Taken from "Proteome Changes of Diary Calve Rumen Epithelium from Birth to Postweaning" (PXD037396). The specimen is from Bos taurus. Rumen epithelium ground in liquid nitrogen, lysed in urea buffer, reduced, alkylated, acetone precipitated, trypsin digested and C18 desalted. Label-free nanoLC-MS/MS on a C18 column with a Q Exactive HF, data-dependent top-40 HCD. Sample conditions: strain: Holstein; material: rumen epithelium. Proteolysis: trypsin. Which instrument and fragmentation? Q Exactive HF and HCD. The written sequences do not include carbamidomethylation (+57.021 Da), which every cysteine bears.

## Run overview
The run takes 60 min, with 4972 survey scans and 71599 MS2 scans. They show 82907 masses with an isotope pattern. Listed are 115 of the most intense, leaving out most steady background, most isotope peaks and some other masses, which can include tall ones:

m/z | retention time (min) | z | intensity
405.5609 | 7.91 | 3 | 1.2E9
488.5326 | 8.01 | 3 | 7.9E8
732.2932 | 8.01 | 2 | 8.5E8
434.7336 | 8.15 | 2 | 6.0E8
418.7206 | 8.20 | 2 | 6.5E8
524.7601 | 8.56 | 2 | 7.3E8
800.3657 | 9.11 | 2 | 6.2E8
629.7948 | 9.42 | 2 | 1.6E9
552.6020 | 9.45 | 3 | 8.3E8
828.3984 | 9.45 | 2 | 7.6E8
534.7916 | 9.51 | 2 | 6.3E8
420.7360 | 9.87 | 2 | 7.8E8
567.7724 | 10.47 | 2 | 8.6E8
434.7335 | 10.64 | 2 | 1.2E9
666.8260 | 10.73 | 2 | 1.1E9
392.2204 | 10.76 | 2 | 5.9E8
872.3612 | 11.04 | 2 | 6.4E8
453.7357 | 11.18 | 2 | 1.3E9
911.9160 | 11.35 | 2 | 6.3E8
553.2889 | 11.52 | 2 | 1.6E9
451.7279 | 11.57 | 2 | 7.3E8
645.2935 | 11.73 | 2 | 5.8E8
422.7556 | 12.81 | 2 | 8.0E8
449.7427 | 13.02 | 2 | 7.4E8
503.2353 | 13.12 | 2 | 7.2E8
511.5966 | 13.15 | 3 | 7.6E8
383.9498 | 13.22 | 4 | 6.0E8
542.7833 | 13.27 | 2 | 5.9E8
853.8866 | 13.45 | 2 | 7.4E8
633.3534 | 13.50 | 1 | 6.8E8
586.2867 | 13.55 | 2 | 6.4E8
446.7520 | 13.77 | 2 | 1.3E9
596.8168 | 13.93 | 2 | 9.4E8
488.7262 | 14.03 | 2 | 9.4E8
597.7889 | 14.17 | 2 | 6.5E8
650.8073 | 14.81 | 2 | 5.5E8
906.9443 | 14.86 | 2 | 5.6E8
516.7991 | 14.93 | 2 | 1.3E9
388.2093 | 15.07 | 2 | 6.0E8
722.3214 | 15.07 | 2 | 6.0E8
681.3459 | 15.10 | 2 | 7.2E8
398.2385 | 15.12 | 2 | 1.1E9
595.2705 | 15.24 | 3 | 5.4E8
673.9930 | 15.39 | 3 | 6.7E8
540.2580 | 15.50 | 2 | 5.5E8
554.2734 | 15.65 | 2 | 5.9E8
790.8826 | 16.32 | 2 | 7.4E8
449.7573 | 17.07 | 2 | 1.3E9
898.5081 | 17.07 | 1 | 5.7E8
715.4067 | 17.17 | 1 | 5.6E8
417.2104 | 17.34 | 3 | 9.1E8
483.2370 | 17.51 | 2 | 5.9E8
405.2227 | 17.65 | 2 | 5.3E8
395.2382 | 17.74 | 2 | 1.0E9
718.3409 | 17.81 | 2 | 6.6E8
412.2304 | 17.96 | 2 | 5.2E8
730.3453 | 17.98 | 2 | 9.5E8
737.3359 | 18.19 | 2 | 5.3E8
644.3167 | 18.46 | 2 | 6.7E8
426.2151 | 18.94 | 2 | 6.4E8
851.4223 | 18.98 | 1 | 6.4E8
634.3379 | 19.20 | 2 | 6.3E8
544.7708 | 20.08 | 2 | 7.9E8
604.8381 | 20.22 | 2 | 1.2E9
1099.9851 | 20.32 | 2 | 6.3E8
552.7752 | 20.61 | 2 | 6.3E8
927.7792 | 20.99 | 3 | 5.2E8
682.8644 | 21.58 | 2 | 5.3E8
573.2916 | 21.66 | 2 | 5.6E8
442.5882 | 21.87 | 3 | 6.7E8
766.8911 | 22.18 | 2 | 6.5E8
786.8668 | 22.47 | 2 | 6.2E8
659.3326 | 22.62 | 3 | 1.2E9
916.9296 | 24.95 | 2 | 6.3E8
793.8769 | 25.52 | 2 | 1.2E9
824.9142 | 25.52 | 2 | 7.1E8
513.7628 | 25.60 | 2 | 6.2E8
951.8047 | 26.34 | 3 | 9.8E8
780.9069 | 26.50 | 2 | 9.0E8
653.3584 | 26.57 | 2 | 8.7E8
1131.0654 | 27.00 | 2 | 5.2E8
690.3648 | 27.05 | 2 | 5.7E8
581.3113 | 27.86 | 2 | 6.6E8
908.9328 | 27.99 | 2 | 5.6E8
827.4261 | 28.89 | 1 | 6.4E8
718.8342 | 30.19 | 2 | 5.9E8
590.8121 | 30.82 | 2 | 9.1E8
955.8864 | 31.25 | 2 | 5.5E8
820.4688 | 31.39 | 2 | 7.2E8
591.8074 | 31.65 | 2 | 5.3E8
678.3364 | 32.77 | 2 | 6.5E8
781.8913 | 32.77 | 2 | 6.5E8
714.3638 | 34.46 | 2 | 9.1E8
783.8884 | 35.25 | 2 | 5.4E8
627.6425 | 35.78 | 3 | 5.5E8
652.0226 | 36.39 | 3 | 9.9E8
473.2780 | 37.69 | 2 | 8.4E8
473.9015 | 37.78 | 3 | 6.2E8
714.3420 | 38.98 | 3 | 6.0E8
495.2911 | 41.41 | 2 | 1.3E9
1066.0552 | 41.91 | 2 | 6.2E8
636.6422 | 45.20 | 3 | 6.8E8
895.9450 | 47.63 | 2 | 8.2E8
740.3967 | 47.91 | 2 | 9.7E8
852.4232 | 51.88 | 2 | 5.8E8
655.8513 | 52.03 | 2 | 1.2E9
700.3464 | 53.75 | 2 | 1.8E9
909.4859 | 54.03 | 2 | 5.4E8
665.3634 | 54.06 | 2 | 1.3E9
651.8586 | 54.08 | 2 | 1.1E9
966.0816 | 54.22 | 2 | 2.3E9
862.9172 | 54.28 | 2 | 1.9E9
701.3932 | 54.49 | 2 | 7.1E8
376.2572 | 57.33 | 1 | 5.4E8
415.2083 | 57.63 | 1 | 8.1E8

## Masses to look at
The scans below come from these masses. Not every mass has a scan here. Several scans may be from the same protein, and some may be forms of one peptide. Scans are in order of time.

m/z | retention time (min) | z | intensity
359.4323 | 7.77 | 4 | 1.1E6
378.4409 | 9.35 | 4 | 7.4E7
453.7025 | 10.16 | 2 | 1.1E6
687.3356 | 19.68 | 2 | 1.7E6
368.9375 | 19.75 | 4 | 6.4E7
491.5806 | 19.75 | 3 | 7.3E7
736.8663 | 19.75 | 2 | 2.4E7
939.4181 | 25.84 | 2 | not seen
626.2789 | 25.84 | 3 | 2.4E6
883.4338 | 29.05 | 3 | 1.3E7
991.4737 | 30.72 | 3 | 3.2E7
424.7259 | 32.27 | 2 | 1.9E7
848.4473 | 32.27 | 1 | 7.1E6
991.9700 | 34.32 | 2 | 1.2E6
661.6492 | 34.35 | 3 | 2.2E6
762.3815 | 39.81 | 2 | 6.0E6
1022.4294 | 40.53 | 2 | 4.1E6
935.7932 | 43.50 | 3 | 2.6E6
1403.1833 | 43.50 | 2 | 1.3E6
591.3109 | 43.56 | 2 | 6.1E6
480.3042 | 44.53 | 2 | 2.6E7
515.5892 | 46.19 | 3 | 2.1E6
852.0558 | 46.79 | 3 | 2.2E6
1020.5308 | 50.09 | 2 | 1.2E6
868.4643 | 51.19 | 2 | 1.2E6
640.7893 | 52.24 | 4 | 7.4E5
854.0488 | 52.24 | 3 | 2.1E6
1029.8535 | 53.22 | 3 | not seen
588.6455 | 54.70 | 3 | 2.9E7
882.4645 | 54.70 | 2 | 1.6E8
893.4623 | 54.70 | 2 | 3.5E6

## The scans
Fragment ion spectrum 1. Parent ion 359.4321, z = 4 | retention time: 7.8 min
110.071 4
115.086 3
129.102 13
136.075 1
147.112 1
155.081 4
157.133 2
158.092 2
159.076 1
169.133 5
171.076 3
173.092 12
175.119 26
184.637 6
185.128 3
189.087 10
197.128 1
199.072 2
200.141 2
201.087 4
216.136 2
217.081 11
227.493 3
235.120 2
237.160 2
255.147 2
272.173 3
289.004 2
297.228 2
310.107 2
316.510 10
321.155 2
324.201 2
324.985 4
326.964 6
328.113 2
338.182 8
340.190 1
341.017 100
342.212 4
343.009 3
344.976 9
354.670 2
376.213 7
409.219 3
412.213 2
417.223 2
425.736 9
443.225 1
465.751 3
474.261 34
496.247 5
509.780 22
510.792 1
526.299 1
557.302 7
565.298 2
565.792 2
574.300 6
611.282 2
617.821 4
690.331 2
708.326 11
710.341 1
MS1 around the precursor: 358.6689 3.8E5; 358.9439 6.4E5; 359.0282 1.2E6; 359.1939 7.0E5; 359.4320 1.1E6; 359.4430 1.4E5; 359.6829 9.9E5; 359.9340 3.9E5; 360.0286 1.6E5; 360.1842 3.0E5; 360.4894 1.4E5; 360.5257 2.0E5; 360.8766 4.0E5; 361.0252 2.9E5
What each peak is: {"175.119": "y1", "272.173": "y2", "557.302": "y5", "425.736": "y7++", "474.261": "y8++", "316.510": "y8+++", "509.780": "y9++", "340.190": "y9+++", "574.300": "y10++", "617.821": "y11++", "412.213": "y11+++", "201.087": "b2", "158.092": "y1-NH3", "255.147": "y2-NH3", "443.225": "y4-NH3", "417.223": "y7-NH3++", "465.751": "y8-NH3++", "565.298": "y10-H2O++", "565.792": "y10-NH3++", "173.092": "a2", "110.071": "immonium H"}
Best match: AESEAPHRPTSPR
Conf.: almost certain, 99%
From: SH3 domain binding protein 1 (SH3BP1, E1BH11)

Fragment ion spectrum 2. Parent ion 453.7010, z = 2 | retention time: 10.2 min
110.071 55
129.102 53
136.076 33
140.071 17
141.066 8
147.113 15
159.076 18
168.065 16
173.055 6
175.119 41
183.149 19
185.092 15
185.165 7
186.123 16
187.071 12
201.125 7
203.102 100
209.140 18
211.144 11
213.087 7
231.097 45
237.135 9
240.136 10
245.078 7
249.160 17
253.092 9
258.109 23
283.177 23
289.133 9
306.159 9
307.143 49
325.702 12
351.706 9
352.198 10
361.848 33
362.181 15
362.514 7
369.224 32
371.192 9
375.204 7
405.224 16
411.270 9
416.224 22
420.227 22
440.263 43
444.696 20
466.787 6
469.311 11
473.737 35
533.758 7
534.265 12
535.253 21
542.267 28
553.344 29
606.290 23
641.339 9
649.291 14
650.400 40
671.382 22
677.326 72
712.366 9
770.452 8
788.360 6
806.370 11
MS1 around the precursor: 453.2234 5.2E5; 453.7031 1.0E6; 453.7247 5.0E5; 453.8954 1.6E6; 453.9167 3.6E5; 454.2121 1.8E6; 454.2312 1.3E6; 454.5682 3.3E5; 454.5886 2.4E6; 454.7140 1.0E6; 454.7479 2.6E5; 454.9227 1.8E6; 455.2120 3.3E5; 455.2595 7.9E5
What each peak is: {"175.119": "y1", "306.159": "y2", "405.224": "y3", "534.265": "y4", "649.291": "y5", "258.109": "b2", "289.133": "y2-NH3", "444.696": "parent-H2O++"}
Best match: QEDEVMR
Conf.: highly likely, 90%
From: Actin-related protein 2/3 complex subunit 3 (ARPC3, Q3T035)

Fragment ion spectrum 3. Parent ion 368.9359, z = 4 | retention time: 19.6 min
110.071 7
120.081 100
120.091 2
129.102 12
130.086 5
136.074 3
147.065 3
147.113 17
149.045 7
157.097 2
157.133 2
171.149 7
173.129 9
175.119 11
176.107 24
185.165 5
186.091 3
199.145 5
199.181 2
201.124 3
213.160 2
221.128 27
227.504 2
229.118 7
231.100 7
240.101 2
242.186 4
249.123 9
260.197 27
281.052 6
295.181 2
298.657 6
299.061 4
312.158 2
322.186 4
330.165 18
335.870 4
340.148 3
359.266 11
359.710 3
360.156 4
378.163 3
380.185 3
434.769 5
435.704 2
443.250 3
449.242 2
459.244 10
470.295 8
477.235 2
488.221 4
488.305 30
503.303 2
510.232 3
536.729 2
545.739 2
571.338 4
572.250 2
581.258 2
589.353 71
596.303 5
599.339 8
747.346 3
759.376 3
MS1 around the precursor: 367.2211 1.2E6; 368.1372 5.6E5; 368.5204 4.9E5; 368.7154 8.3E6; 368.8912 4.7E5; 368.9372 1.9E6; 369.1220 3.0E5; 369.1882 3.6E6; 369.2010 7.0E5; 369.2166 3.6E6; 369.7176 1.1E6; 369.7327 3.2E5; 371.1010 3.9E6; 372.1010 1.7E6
What each peak is: {"175.119": "y1", "322.186": "y2", "459.244": "y3", "596.303": "y4", "298.657": "y4++", "759.376": "y5", "380.185": "y5++", "488.221": "y7++", "545.739": "y8++", "581.258": "y9++", "199.145": "b2", "435.704": "y6-H2O++", "536.729": "y8-H2O++", "572.250": "y9-H2O++", "171.149": "a2", "110.071": "immonium H", "120.081": "immonium F", "136.074": "immonium Y"}
Best match: VVIADSEYHHFR
Conf.: almost certain, 99%
From: a variant or close relative of Galectin (LGALS7, A0A3Q1MTP5)

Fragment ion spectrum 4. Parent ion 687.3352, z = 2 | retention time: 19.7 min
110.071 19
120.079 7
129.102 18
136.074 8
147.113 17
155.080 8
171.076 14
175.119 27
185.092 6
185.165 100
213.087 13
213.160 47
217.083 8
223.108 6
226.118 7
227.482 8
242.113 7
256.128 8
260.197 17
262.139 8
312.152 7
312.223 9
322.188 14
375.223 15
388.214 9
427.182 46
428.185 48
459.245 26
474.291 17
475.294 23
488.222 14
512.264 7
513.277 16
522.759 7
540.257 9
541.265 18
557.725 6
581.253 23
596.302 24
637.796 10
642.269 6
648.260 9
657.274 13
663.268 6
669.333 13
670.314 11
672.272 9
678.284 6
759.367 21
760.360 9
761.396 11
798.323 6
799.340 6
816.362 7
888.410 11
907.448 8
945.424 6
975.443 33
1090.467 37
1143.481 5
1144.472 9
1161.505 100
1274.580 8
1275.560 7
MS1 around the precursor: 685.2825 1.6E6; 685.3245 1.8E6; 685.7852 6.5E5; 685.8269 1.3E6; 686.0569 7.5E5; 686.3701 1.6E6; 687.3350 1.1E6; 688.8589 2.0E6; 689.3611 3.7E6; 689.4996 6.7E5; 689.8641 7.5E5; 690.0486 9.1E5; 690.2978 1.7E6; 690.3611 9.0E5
Relative to scan 3, the neutral mass is about 99.06 Da lighter. The peaks in common include that scan's y1, y2, y3, y4, y5, y7++ and y9++.
What each peak is: {"175.119": "y1", "322.188": "y2", "459.245": "y3", "596.302": "y4", "759.367": "y5", "888.410": "y6", "975.443": "y7", "488.222": "y7++", "1090.467": "y8", "1161.505": "y9", "581.253": "y9++", "1274.580": "y10", "637.796": "y10++", "213.160": "b2", "1143.481": "y9-H2O", "1144.472": "y9-NH3", "760.360": "b7-H2O", "185.165": "a2", "217.083": "internal SE", "110.071": "immonium H", "120.079": "immonium F", "136.074": "immonium Y"}
Best match: VIADSEYHHFR
Conf.: almost certain, 99%
From: Galectin (LGALS7, A0A3Q1MTP5)

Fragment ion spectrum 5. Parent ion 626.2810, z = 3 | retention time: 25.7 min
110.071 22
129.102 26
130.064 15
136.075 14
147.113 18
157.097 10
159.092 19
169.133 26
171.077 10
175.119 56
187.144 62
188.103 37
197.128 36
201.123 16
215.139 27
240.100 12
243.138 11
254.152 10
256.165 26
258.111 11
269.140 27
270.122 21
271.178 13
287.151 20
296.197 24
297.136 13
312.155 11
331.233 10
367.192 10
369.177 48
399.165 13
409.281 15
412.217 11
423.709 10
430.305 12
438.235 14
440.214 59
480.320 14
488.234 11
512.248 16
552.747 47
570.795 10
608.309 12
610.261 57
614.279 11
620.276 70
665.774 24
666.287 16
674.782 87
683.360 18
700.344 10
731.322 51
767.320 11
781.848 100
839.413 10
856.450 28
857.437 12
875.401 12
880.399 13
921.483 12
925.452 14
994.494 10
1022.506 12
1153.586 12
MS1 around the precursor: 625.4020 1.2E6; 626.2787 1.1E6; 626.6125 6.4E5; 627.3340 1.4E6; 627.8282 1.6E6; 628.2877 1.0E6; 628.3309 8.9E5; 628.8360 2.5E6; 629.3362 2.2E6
What each peak is: {"175.119": "y1", "423.709": "y6++", "552.747": "y8++", "610.261": "y9++", "674.782": "y10++", "731.322": "y11++", "781.848": "y12++", "665.774": "y10-H2O++", "297.136": "b2-H2O", "399.165": "b3-NH3", "512.248": "b4-NH3", "287.151": "a2", "620.276": "parent-H2O+++", "187.144": "internal TL-CO", "197.128": "internal TL-H2O", "215.139": "internal TL", "159.092": "immonium W"}
Best match: QWTLEDEEEQERER
Conf.: almost certain, 99%
From: Ladinin 1 (LAD1, A0A3S5ZP82)

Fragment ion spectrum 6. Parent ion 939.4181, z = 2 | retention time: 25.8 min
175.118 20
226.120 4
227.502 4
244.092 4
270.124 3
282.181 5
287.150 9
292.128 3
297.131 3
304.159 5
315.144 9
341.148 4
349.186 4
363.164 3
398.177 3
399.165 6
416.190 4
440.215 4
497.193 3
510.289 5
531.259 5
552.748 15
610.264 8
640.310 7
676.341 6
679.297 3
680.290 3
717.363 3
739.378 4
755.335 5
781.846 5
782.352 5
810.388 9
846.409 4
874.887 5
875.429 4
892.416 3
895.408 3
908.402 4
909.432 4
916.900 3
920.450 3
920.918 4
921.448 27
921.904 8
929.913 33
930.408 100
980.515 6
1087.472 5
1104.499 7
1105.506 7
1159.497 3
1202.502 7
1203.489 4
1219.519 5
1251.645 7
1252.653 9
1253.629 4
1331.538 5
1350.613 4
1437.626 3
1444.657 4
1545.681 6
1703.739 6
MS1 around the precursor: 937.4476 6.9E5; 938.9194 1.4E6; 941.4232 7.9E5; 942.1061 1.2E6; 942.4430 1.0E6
What each peak is: {"175.118": "y1", "304.159": "y2", "717.363": "y5", "846.409": "y6", "1104.499": "y8", "552.748": "y8++", "1219.519": "y9", "610.264": "y9++", "781.846": "y12++", "874.887": "y13++", "315.144": "b2", "416.190": "b3", "1087.472": "y8-NH3", "1202.502": "y9-NH3", "1331.538": "y10-NH3", "1545.681": "y12-NH3", "297.131": "b2-H2O", "398.177": "b3-H2O", "399.165": "b3-NH3", "640.310": "b5-H2O", "755.335": "b6-H2O", "287.150": "a2", "929.913": "parent-H2O++", "930.408": "parent-NH3++", "782.352": "y12++ isotope", "1105.506": "y8 isotope"}
Best match: QWTLEDEEEQERER with an M+1 precursor
Conf.: almost certain, 99%
From: Ladinin 1 (LAD1, A0A3S5ZP82)

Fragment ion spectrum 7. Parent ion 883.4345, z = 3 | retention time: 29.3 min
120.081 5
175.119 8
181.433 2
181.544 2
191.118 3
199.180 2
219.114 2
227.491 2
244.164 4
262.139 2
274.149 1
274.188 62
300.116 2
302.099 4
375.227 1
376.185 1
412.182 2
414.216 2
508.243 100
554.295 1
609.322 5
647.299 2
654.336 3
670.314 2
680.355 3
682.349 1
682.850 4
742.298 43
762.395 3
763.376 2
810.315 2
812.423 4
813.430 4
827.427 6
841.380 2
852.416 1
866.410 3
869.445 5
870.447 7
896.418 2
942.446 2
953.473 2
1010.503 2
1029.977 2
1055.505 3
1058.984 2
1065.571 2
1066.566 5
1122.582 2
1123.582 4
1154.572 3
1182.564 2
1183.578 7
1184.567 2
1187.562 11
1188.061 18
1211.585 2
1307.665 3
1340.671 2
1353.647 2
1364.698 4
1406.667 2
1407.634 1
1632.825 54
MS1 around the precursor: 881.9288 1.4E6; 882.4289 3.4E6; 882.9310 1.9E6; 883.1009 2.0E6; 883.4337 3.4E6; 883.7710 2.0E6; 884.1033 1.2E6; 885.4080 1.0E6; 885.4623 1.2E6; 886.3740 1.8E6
What each peak is: {"175.119": "y1", "274.188": "y2", "647.299": "y5", "508.243": "y8++", "1632.825": "b16", "1187.562": "b22++", "199.180": "a2", "742.298": "internal PRDEED", "1188.061": "b22++ isotope"}
Best match: LLSVEEAEGPRPPAADPRDEEDVR with an M+1 precursor
Conf.: about even, 60%
Also possible: other, about even, 40%
From: Ladinin 1 (LAD1, A0A3S5ZP82), if the peptide is right

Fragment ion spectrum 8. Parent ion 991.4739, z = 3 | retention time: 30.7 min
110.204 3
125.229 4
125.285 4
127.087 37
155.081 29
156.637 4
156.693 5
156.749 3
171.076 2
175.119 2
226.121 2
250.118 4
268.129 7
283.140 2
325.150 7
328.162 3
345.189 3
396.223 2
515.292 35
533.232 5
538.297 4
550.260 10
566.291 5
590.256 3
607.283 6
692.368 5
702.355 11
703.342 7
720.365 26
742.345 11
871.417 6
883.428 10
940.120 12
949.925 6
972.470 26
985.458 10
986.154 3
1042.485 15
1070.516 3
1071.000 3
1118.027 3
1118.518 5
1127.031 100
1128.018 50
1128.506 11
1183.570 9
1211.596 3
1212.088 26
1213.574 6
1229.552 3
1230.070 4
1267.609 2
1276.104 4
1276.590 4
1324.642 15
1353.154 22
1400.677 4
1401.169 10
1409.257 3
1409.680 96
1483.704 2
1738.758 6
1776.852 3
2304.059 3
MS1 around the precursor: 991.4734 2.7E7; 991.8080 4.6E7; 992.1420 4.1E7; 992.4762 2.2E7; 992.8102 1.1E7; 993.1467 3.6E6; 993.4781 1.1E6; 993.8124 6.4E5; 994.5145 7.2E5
What each peak is: no assignments
Best match: unidentified

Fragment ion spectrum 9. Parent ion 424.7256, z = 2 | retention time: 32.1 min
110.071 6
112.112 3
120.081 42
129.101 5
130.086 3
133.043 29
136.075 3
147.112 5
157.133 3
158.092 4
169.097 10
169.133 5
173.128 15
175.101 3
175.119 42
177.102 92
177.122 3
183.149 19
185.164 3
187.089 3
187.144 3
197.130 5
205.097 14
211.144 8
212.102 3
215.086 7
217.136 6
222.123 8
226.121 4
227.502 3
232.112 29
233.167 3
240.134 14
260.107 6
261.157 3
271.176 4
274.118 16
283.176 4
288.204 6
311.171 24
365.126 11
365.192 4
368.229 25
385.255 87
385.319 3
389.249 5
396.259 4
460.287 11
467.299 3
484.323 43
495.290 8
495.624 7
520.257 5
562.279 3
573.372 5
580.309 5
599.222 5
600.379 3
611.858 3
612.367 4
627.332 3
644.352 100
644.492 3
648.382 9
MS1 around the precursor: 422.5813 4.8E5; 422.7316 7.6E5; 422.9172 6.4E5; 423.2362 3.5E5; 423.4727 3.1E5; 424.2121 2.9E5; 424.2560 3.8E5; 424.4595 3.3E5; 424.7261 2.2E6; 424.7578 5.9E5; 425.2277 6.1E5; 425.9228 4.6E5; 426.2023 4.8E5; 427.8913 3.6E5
What each peak is: {"175.119": "y1", "288.204": "y2", "385.255": "y3", "484.323": "y4", "644.352": "y5", "205.097": "b2", "365.126": "b3", "158.092": "y1-NH3", "271.176": "y2-NH3", "368.229": "y3-NH3", "467.299": "y4-NH3", "627.332": "y5-NH3", "187.089": "b2-H2O", "177.102": "a2", "169.133": "internal VP-CO", "183.149": "internal PI-CO", "197.130": "internal VP", "211.144": "internal PI", "232.112": "internal CV-CO", "260.107": "internal CV", "120.081": "immonium F", "133.043": "immonium C(cam)"}
Best match: GFCVPIR
Conf.: almost certain, 99%
From: Beta-defensin 6 (DEFB6, P46164) (or a close relative)

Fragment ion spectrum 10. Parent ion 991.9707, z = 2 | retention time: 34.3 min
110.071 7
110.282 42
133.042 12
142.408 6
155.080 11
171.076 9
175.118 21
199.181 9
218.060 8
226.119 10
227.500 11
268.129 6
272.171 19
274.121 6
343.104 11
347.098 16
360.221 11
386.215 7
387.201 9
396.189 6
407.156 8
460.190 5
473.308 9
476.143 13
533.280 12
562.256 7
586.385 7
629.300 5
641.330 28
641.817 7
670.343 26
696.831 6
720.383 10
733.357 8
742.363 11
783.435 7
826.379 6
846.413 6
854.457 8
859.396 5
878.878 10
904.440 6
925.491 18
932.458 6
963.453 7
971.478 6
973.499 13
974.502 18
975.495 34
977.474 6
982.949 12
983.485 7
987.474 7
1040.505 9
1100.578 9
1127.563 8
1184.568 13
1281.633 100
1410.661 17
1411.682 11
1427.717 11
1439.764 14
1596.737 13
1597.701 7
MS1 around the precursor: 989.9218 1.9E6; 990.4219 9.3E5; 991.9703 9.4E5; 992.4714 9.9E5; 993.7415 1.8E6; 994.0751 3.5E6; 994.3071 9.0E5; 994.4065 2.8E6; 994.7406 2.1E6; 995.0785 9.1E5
What each peak is: {"175.118": "y1", "272.171": "y2", "386.215": "y3", "533.280": "y4", "670.343": "y5", "783.435": "y6", "854.457": "y7", "925.491": "y8", "1040.505": "y9", "1127.563": "y10", "1184.568": "y11", "1281.633": "y12", "641.330": "y12++", "1410.661": "y13", "1596.737": "y15", "878.878": "y16++", "387.201": "b3", "1597.701": "b15", "696.831": "y13-H2O++", "199.181": "a2", "982.949": "parent-H2O++", "155.080": "internal PG", "218.060": "internal CG", "274.121": "internal LC", "347.098": "internal CGE", "476.143": "internal CGEE", "110.071": "immonium H", "133.042": "immonium C(cam)"}
Best match: LLCGEEPGSDAALHFNPR
Conf.: almost certain, 99%
From: Galectin (LGALS7, A0A3Q1MTP5)

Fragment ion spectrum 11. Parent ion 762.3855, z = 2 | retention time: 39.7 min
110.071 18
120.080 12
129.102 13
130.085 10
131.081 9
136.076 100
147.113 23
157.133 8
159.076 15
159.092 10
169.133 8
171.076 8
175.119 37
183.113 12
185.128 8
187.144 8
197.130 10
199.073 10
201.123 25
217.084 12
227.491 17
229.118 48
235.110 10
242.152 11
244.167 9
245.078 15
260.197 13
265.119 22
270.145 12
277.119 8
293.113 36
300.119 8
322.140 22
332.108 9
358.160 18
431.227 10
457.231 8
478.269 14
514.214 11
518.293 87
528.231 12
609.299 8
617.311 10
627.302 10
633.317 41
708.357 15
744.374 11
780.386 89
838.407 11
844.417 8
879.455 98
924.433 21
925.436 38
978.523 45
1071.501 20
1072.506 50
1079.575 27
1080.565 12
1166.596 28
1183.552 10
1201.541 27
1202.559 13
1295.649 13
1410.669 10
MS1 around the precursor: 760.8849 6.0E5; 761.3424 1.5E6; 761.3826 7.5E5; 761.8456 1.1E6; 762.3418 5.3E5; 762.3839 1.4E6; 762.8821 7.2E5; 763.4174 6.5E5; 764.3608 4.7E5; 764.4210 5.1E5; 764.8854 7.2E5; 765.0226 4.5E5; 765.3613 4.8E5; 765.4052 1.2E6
What each peak is: {"175.119": "y1", "518.293": "y4", "633.317": "y5", "780.386": "y6", "879.455": "y7", "978.523": "y8", "1079.575": "y9", "1166.596": "y10", "1295.649": "y11", "1410.669": "y12", "229.118": "b2", "358.160": "b3", "744.374": "b7", "431.227": "y7-H2O++", "528.231": "b5-H2O", "627.302": "b6-H2O", "201.123": "a2", "245.078": "internal DE", "332.108": "internal DES", "120.080": "immonium F"}
Best match: LDESTVVFN(+0.98)TLER
Conf.: almost certain, 99%
From: Galectin (LGALS7, A0A3Q1MTP5)

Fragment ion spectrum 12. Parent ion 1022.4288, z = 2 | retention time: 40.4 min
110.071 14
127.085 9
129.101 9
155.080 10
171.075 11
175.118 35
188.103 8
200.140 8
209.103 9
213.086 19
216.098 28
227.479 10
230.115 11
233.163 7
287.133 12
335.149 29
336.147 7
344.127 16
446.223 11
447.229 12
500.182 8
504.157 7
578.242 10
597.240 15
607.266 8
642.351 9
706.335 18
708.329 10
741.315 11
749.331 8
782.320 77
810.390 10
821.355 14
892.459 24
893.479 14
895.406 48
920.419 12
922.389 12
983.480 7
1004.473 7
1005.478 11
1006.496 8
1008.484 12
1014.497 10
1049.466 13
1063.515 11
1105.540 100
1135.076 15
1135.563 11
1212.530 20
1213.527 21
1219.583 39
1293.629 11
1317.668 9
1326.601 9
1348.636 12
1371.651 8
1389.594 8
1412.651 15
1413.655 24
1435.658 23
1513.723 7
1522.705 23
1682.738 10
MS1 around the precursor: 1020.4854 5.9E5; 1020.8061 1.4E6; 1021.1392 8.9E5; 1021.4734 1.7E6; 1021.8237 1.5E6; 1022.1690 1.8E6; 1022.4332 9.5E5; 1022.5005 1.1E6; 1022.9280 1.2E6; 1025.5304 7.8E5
What each peak is: {"175.118": "y1", "597.240": "y4", "782.320": "y6", "895.406": "y7", "1008.484": "y8", "1105.540": "y9", "1219.583": "y10", "1348.636": "y11", "1435.658": "y12", "1522.705": "y13", "1682.738": "y14", "213.086": "b2-H2O", "344.127": "b3-H2O", "504.157": "b4-H2O"}
Best match: ETMCSSENPILGQCFDR
Conf.: almost certain, 99%
From: Unconventional myosin-Ic (MYO1C, Q27966)

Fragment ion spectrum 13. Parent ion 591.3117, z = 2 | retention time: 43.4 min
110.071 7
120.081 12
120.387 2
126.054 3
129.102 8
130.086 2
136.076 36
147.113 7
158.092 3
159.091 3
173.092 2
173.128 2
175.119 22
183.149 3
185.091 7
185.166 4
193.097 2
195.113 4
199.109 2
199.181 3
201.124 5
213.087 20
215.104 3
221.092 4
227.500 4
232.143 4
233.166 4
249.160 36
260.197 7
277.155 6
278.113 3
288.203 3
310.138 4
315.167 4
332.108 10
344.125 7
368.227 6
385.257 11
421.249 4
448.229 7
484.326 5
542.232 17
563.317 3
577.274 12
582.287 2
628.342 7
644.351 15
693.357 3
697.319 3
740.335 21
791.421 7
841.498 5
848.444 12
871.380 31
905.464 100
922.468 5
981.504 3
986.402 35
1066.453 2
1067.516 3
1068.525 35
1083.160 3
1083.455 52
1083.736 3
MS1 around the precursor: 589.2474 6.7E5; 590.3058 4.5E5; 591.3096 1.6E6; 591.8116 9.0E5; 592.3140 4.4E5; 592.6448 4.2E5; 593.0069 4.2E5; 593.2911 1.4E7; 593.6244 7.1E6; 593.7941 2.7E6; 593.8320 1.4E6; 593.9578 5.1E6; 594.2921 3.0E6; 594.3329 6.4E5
Against scan 9, the neutral mass is about 333.17 Da heavier. The peaks in common include scan 9's y1, y2, y3, y4 and y5.
What each peak is: {"175.119": "y1", "288.203": "y2", "385.257": "y3", "484.326": "y4", "644.351": "y5", "791.421": "y6", "848.444": "y7", "905.464": "y8", "1068.525": "y9", "277.155": "b2", "158.092": "y1-NH3", "368.227": "y3-NH3", "249.160": "a2", "193.097": "internal YG-CO", "221.092": "internal YG", "278.113": "internal YGG", "120.081": "immonium F", "136.076": "immonium Y"}
Best match: IYGGFCVPIR
Conf.: almost certain, 99%
From: Beta-defensin 6 (DEFB6, P46164)

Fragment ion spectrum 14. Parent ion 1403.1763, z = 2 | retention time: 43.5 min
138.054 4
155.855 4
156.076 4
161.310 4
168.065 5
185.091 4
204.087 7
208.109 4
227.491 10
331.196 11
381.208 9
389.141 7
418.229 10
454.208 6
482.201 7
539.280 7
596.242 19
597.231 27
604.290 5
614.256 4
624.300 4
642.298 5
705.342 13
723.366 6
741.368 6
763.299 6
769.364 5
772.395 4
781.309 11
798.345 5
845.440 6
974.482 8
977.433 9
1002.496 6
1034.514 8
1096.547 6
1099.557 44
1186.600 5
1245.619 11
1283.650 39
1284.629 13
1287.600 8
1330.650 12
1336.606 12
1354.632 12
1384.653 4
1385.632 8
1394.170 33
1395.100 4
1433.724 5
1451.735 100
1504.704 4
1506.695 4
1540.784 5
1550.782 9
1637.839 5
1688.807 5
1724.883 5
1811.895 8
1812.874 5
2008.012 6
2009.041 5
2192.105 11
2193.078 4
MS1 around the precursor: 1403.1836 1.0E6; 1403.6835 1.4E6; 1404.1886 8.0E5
What each peak is: {"331.196": "y3", "418.229": "y4", "604.290": "y6", "705.342": "y7", "1002.496": "y10", "1099.557": "y11", "1186.600": "y12", "1283.650": "y13", "1451.735": "y15", "1550.782": "y16", "1637.839": "y17", "1724.883": "y18", "1811.895": "y19", "2008.012": "y21", "2192.105": "y23", "1096.547": "y23++", "614.256": "b5", "798.345": "b7", "1354.632": "b13", "1433.724": "y15-H2O", "1330.650": "y27-NH3++", "208.109": "b2-H2O", "482.201": "b4-NH3", "596.242": "b5-H2O", "597.231": "b5-NH3", "781.309": "b7-NH3", "977.433": "b9-NH3", "1336.606": "b13-H2O", "1504.704": "b15-H2O", "1688.807": "b17-H2O", "1394.170": "parent-H2O++", "185.091": "internal PS"}
Best match: QPSWDPSPVSSSVPAPSPPSITADSPSK
Conf.: almost certain, 99%
From: Reticulon (RTN4, F1N405)

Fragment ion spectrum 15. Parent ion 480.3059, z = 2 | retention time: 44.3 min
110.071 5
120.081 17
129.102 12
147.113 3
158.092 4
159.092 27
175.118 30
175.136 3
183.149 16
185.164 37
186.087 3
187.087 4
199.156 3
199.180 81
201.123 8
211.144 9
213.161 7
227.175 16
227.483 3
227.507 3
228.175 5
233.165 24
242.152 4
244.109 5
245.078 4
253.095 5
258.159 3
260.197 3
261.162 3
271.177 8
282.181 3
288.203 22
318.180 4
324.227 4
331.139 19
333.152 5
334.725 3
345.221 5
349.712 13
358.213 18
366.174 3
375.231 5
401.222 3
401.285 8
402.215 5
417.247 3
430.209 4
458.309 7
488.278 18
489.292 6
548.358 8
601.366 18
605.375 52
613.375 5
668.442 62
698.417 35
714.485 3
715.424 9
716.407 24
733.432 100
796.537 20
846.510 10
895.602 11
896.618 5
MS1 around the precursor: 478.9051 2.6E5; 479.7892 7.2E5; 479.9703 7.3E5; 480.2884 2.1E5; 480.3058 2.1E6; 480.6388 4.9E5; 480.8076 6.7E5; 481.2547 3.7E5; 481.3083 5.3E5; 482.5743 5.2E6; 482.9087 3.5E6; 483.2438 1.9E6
What each peak is: {"175.118": "y1", "288.203": "y2", "401.285": "y3", "548.358": "y4", "605.375": "y5", "733.432": "y6", "846.510": "y7", "227.175": "b2", "158.092": "y1-NH3", "271.177": "y2-NH3", "716.407": "y6-NH3", "199.180": "a2", "186.087": "internal QG", "318.180": "internal GFI", "333.152": "internal QGF", "120.081": "immonium F"}
Best match: LIQGFILR
Conf.: almost certain, 99%
From: Unconventional myosin-Ic (MYO1C, Q27966)
Probable second peptide in the scan: FIPLAELR, 2+, precursor 479.79. Ions: b3 358.213, y3 417.247, y4 488.278, y5 601.366, y6 698.417

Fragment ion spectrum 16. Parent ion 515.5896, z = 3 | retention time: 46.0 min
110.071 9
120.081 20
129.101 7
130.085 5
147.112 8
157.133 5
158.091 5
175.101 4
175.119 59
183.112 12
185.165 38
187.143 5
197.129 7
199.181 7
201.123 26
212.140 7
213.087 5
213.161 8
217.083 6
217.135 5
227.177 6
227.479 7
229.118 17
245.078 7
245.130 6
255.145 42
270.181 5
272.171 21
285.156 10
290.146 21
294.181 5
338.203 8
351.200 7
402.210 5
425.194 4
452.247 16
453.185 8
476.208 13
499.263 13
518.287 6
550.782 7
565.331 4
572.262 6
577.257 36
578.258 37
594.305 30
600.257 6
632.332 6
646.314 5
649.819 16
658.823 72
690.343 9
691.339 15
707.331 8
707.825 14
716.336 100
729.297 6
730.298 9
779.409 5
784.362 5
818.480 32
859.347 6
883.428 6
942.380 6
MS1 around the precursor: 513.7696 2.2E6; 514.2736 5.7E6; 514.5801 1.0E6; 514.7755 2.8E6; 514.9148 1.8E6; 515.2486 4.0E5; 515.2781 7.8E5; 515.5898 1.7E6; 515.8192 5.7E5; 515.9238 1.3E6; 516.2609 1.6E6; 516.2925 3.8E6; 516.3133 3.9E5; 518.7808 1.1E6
What each peak is: no assignments
Best match: no reliable match

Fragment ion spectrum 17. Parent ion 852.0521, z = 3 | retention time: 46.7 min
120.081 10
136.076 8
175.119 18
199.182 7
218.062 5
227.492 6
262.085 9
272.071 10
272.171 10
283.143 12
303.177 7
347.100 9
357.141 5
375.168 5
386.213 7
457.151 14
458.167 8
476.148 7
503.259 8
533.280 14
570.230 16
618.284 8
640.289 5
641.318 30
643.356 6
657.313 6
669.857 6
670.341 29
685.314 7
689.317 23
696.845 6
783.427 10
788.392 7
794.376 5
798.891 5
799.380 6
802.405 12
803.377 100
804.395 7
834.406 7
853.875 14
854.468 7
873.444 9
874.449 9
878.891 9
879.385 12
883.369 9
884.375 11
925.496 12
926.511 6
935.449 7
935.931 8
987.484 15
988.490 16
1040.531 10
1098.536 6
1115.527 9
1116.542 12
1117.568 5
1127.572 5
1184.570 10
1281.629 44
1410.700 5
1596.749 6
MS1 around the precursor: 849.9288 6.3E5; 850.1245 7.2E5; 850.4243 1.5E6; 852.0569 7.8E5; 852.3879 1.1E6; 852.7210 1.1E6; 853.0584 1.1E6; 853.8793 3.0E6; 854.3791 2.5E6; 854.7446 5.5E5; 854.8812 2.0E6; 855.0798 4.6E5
Relative to scan 10, this peptide measures about 571.21 Da heavier. Recurring here: scan 10's y7, y8, y10, y11, y12, y12++, y15 and y16++.
What each peak is: {"175.119": "y1", "272.171": "y2", "386.213": "y3", "533.280": "y4", "670.341": "y5", "783.427": "y6", "854.468": "y7", "925.496": "y8", "1040.531": "y9", "1127.572": "y10", "1184.570": "y11", "1281.629": "y12", "641.318": "y12++", "1410.700": "y13", "1596.749": "y15", "878.891": "y16++", "935.449": "y17++", "458.167": "b3", "685.314": "b5", "696.845": "y13-H2O++", "283.143": "a2", "347.100": "internal CGE", "357.141": "internal PGSD", "375.168": "internal M(+15.99)NL", "476.148": "internal CGEE", "120.081": "immonium F", "136.076": "immonium Y", "879.385": "y16++ isotope"}
Best match: FYM(+15.99)NLLCGEEPGSDAALHFNPR
Conf.: almost certain, 99%
From: a variant or close relative of Galectin (LGALS7, A0A3Q1MTP5)

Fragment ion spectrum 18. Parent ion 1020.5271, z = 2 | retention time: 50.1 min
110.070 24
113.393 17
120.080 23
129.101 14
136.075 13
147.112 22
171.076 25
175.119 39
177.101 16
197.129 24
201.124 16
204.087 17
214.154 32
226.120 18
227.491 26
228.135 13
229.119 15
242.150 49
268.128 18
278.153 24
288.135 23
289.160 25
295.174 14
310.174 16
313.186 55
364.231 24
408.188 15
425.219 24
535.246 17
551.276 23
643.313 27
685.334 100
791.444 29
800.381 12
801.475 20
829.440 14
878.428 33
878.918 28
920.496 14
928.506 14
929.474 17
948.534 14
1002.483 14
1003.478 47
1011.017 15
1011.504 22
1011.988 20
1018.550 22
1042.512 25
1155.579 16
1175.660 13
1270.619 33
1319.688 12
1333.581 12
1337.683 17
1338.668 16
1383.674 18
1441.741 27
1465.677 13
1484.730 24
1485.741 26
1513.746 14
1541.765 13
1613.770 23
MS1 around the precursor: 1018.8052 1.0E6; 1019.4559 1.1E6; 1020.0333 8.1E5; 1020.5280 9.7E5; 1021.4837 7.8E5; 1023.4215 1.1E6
What each peak is: {"147.112": "y1", "278.153": "y2", "425.219": "y3", "685.334": "y5", "1042.512": "y8", "1155.579": "y9", "1270.619": "y10", "1383.674": "y11", "1484.730": "y12", "1613.770": "y13", "242.150": "b2", "313.186": "b3", "129.101": "y1-H2O", "408.188": "y3-NH3", "295.174": "b3-H2O", "1337.683": "b12-NH3", "214.154": "a2", "1011.017": "parent-H2O++", "1011.504": "parent-NH3++", "120.080": "immonium F", "136.075": "immonium Y", "1485.741": "y12 isotope"}
Best match: QLALETIDINKDPYFMK with an M+1 precursor
Conf.: highly likely, 90%

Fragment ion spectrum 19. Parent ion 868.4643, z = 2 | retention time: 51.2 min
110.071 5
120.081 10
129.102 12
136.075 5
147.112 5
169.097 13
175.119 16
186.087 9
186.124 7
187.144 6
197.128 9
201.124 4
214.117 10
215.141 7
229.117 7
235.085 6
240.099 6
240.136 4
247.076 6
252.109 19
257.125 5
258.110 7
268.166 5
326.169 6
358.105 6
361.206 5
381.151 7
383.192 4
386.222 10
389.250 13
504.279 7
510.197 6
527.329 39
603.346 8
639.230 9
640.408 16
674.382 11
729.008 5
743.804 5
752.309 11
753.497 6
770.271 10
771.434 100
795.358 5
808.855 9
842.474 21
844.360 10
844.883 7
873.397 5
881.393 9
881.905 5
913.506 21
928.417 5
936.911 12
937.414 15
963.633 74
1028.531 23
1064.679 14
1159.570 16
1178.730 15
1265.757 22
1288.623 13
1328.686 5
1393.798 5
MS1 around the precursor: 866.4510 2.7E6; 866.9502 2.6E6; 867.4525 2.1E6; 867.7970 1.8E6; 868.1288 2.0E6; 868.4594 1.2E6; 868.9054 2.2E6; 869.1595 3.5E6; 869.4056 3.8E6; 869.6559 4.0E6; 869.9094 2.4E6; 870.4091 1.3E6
What each peak is: no assignments
Best match: no reliable match

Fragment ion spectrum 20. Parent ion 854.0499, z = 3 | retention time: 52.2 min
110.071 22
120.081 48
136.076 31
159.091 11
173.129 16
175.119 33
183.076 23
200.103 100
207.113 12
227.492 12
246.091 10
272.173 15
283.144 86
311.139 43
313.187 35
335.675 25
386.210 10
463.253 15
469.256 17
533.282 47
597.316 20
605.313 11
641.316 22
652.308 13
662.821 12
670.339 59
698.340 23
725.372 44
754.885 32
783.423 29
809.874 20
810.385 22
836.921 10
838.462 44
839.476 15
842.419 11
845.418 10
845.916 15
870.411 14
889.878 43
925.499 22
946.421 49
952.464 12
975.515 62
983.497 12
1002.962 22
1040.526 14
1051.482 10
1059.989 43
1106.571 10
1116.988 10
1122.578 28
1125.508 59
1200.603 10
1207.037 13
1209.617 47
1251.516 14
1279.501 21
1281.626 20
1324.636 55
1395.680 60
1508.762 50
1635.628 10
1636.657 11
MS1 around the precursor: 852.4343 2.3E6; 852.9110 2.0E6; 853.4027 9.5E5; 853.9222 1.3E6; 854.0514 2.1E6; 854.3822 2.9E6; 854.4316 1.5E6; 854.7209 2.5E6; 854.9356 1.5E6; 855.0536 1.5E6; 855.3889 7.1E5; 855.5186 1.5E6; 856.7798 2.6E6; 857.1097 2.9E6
Against scan 17, the neutral mass is about 5.99 Da heavier. Shared peaks include that scan's y3, y4, y5, y6, y8, y9, y12 and y12++.
What each peak is: {"175.119": "y1", "272.173": "y2", "386.210": "y3", "533.282": "y4", "670.339": "y5", "335.675": "y5++", "783.423": "y6", "925.499": "y8", "463.253": "y8++", "1040.526": "y9", "1281.626": "y12", "641.316": "y12++", "809.874": "y15++", "889.878": "y16++", "946.421": "y17++", "1002.962": "y18++", "1059.989": "y19++", "1125.508": "y20++", "1207.037": "y21++", "311.139": "b2", "1279.501": "b10", "1635.628": "b14", "1051.482": "y19-NH3++", "1116.988": "y20-NH3++", "283.144": "a2", "1251.516": "a10", "246.091": "internal MN", "469.256": "internal ALHF", "110.071": "immonium H", "120.081": "immonium F", "136.076": "immonium Y"}
Best match: FYMNLLCGEEPGSDAALHFNPR + a sodium ion in place of a proton (+21.982 Da) (site open)
Conf.: highly likely, 90%
From: a variant or close relative of Galectin (LGALS7, A0A3Q1MTP5)

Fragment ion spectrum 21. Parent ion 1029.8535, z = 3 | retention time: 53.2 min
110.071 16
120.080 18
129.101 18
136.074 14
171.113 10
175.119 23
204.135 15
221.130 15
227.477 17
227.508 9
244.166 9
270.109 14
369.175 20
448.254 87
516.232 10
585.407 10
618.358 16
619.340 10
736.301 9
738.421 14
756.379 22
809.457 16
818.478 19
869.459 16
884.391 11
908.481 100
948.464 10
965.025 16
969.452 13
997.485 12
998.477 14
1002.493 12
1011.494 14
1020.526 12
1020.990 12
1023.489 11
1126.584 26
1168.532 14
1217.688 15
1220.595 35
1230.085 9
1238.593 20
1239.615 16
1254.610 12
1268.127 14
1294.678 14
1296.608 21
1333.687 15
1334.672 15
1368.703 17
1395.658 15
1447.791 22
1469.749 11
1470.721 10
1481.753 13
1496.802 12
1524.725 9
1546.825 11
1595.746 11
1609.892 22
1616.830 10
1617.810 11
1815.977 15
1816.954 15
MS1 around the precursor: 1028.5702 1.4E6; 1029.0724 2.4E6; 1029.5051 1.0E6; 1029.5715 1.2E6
What each peak is: no assignments
Best match: none found

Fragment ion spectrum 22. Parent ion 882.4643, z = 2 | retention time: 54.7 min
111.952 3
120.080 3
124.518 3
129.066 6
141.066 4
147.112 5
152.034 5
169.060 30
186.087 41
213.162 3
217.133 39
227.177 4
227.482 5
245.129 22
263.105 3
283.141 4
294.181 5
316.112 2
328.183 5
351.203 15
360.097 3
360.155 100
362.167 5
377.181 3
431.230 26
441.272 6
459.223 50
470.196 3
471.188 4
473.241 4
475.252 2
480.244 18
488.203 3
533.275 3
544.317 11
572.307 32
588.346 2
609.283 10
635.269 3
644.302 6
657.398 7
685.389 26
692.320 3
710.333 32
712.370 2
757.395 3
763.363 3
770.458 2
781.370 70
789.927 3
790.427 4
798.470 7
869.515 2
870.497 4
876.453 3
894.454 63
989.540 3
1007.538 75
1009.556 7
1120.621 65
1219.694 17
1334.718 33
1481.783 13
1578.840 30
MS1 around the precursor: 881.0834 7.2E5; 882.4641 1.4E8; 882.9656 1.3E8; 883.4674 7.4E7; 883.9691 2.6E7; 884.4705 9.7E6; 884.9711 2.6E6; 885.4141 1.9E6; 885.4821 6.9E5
What each peak is: {"147.112": "y1", "294.181": "y2", "351.203": "y3", "480.244": "y4", "609.283": "y5", "710.333": "y6", "781.370": "y7", "894.454": "y8", "1007.538": "y9", "1120.621": "y10", "1219.694": "y11", "1334.718": "y12", "1481.783": "y13", "1578.840": "y14", "789.927": "y14++", "186.087": "b2", "283.141": "b3", "644.302": "b6", "692.320": "y6-H2O", "763.363": "y7-H2O", "876.453": "y8-H2O", "169.060": "b2-NH3", "217.133": "internal PF-CO", "227.177": "internal LL", "245.129": "internal PF", "316.112": "internal EEG", "328.183": "internal DVL", "360.155": "internal PFD", "441.272": "internal DVLL", "459.223": "internal PFDV", "475.252": "internal FDVL", "572.307": "internal PFDVL", "685.389": "internal PFDVLL", "120.080": "immonium F", "790.427": "y14++ isotope"}
Best match: GQPFDVLLIATEEGFK
Conf.: almost certain, 99%
From: Galectin (LGALS7, A0A3Q1MTP5)

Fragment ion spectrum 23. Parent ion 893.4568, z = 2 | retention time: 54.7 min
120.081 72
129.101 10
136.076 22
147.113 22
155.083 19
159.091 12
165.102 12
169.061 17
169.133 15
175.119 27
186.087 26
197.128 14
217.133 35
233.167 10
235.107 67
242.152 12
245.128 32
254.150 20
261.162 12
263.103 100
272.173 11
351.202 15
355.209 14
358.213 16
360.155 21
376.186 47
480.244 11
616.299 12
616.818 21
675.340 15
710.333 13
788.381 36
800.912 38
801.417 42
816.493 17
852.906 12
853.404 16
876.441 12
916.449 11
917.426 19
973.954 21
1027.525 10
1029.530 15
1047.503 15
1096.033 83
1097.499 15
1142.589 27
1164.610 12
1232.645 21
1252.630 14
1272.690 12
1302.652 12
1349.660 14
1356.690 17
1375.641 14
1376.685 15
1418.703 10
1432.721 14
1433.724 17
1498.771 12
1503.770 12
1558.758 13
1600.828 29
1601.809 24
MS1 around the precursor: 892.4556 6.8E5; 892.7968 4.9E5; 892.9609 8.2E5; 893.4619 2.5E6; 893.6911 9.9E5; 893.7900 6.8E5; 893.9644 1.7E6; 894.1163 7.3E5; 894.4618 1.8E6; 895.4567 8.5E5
Against scan 22, the neutral mass is about 21.99 Da heavier. Recurring here: that scan's b2, y1, y3 and y4. Moved by the same mass: that scan's y8 to 916.449, y9 to 1029.530, y10 to 1142.589, y12 to 1356.690, y13 to 1503.770.
What each peak is: {"147.113": "y1", "351.202": "y3", "480.244": "y4", "916.449": "y8", "1029.530": "y9", "1142.589": "y10", "1356.690": "y12", "1503.770": "y13", "1600.828": "y14", "800.912": "y14++", "186.087": "b2", "129.101": "y1-H2O", "169.061": "b2-NH3", "1418.703": "b13-NH3", "360.155": "internal PFD", "120.081": "immonium F", "801.417": "y14++ isotope"}
Best match: GQPFDVLLIATEEGFK and a sodium ion in place of a proton (+21.982 Da), position not fixed by the fragments
Conf.: highly likely, 90%
From: Galectin (LGALS7, A0A3Q1MTP5)

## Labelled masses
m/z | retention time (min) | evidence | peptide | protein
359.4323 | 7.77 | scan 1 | AESEAPHRPTSPR | SH3BP1
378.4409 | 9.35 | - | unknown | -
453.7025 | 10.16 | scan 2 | QEDEVMR | ARPC3
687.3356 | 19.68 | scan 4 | VIADSEYHHFR | LGALS7
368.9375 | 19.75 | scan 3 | VVIADSEYHHFR | a variant or close relative of LGALS7
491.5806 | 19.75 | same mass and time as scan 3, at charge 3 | VVIADSEYHHFR | a variant or close relative of LGALS7
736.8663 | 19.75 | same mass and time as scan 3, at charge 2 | VVIADSEYHHFR | a variant or close relative of LGALS7
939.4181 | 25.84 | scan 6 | QWTLEDEEEQERER with an M+1 precursor | LAD1
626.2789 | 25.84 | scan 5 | QWTLEDEEEQERER | LAD1
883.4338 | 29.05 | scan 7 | LLSVEEAEGPRPPAADPRDEEDVR with an M+1 precursor (uncertain) | LAD1, if the peptide is right
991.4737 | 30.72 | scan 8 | unknown | -
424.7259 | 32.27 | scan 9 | GFCVPIR | DEFB6 (or a close relative)
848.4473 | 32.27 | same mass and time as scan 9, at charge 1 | GFCVPIR | DEFB6 (or a close relative)
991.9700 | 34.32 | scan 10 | LLCGEEPGSDAALHFNPR | LGALS7
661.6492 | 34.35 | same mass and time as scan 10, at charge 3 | LLCGEEPGSDAALHFNPR | LGALS7
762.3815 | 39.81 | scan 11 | LDESTVVFN(+0.98)TLER | LGALS7
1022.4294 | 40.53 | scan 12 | ETMCSSENPILGQCFDR | MYO1C
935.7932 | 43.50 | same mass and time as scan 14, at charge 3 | QPSWDPSPVSSSVPAPSPPSITADSPSK | RTN4
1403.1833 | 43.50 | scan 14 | QPSWDPSPVSSSVPAPSPPSITADSPSK | RTN4
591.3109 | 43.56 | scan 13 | IYGGFCVPIR | DEFB6
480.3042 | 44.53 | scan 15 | LIQGFILR | MYO1C
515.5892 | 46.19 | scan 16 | unknown | -
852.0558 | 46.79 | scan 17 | FYM(+15.99)NLLCGEEPGSDAALHFNPR | a variant or close relative of LGALS7
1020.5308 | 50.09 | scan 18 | QLALETIDINKDPYFMK with an M+1 precursor | -
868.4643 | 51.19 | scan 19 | unknown | -
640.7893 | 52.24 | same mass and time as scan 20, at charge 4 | FYMNLLCGEEPGSDAALHFNPR with a sodium ion in place of a proton (+21.982 Da) (unlocalised) | a variant or close relative of LGALS7
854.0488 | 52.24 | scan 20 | FYMNLLCGEEPGSDAALHFNPR with a sodium ion in place of a proton (+21.982 Da); the site is not settled | a variant or close relative of LGALS7
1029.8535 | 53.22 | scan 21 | unknown | -
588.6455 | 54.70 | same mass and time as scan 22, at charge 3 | GQPFDVLLIATEEGFK | LGALS7
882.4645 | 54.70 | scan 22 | GQPFDVLLIATEEGFK | LGALS7
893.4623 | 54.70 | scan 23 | GQPFDVLLIATEEGFK with a sodium ion in place of a proton (+21.982 Da); the site is not settled | LGALS7

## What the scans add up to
- Scans 3, 4, 10, 11, 17, 20, 22 and 23: 6 peptides of Galectin (LGALS7, A0A3Q1MTP5) or of its close relatives.
- Scans 9 and 13: 2 peptides of Beta-defensin 6 (DEFB6, P46164). These scans cover residues 11-20 of its 42 residues. 1 of the peptides could also come from a close relative.
- Scans 12 and 15: 2 peptides of Unconventional myosin-Ic (MYO1C, Q27966). These scans cover residues 572-588 and 790-797 of its 1063 residues.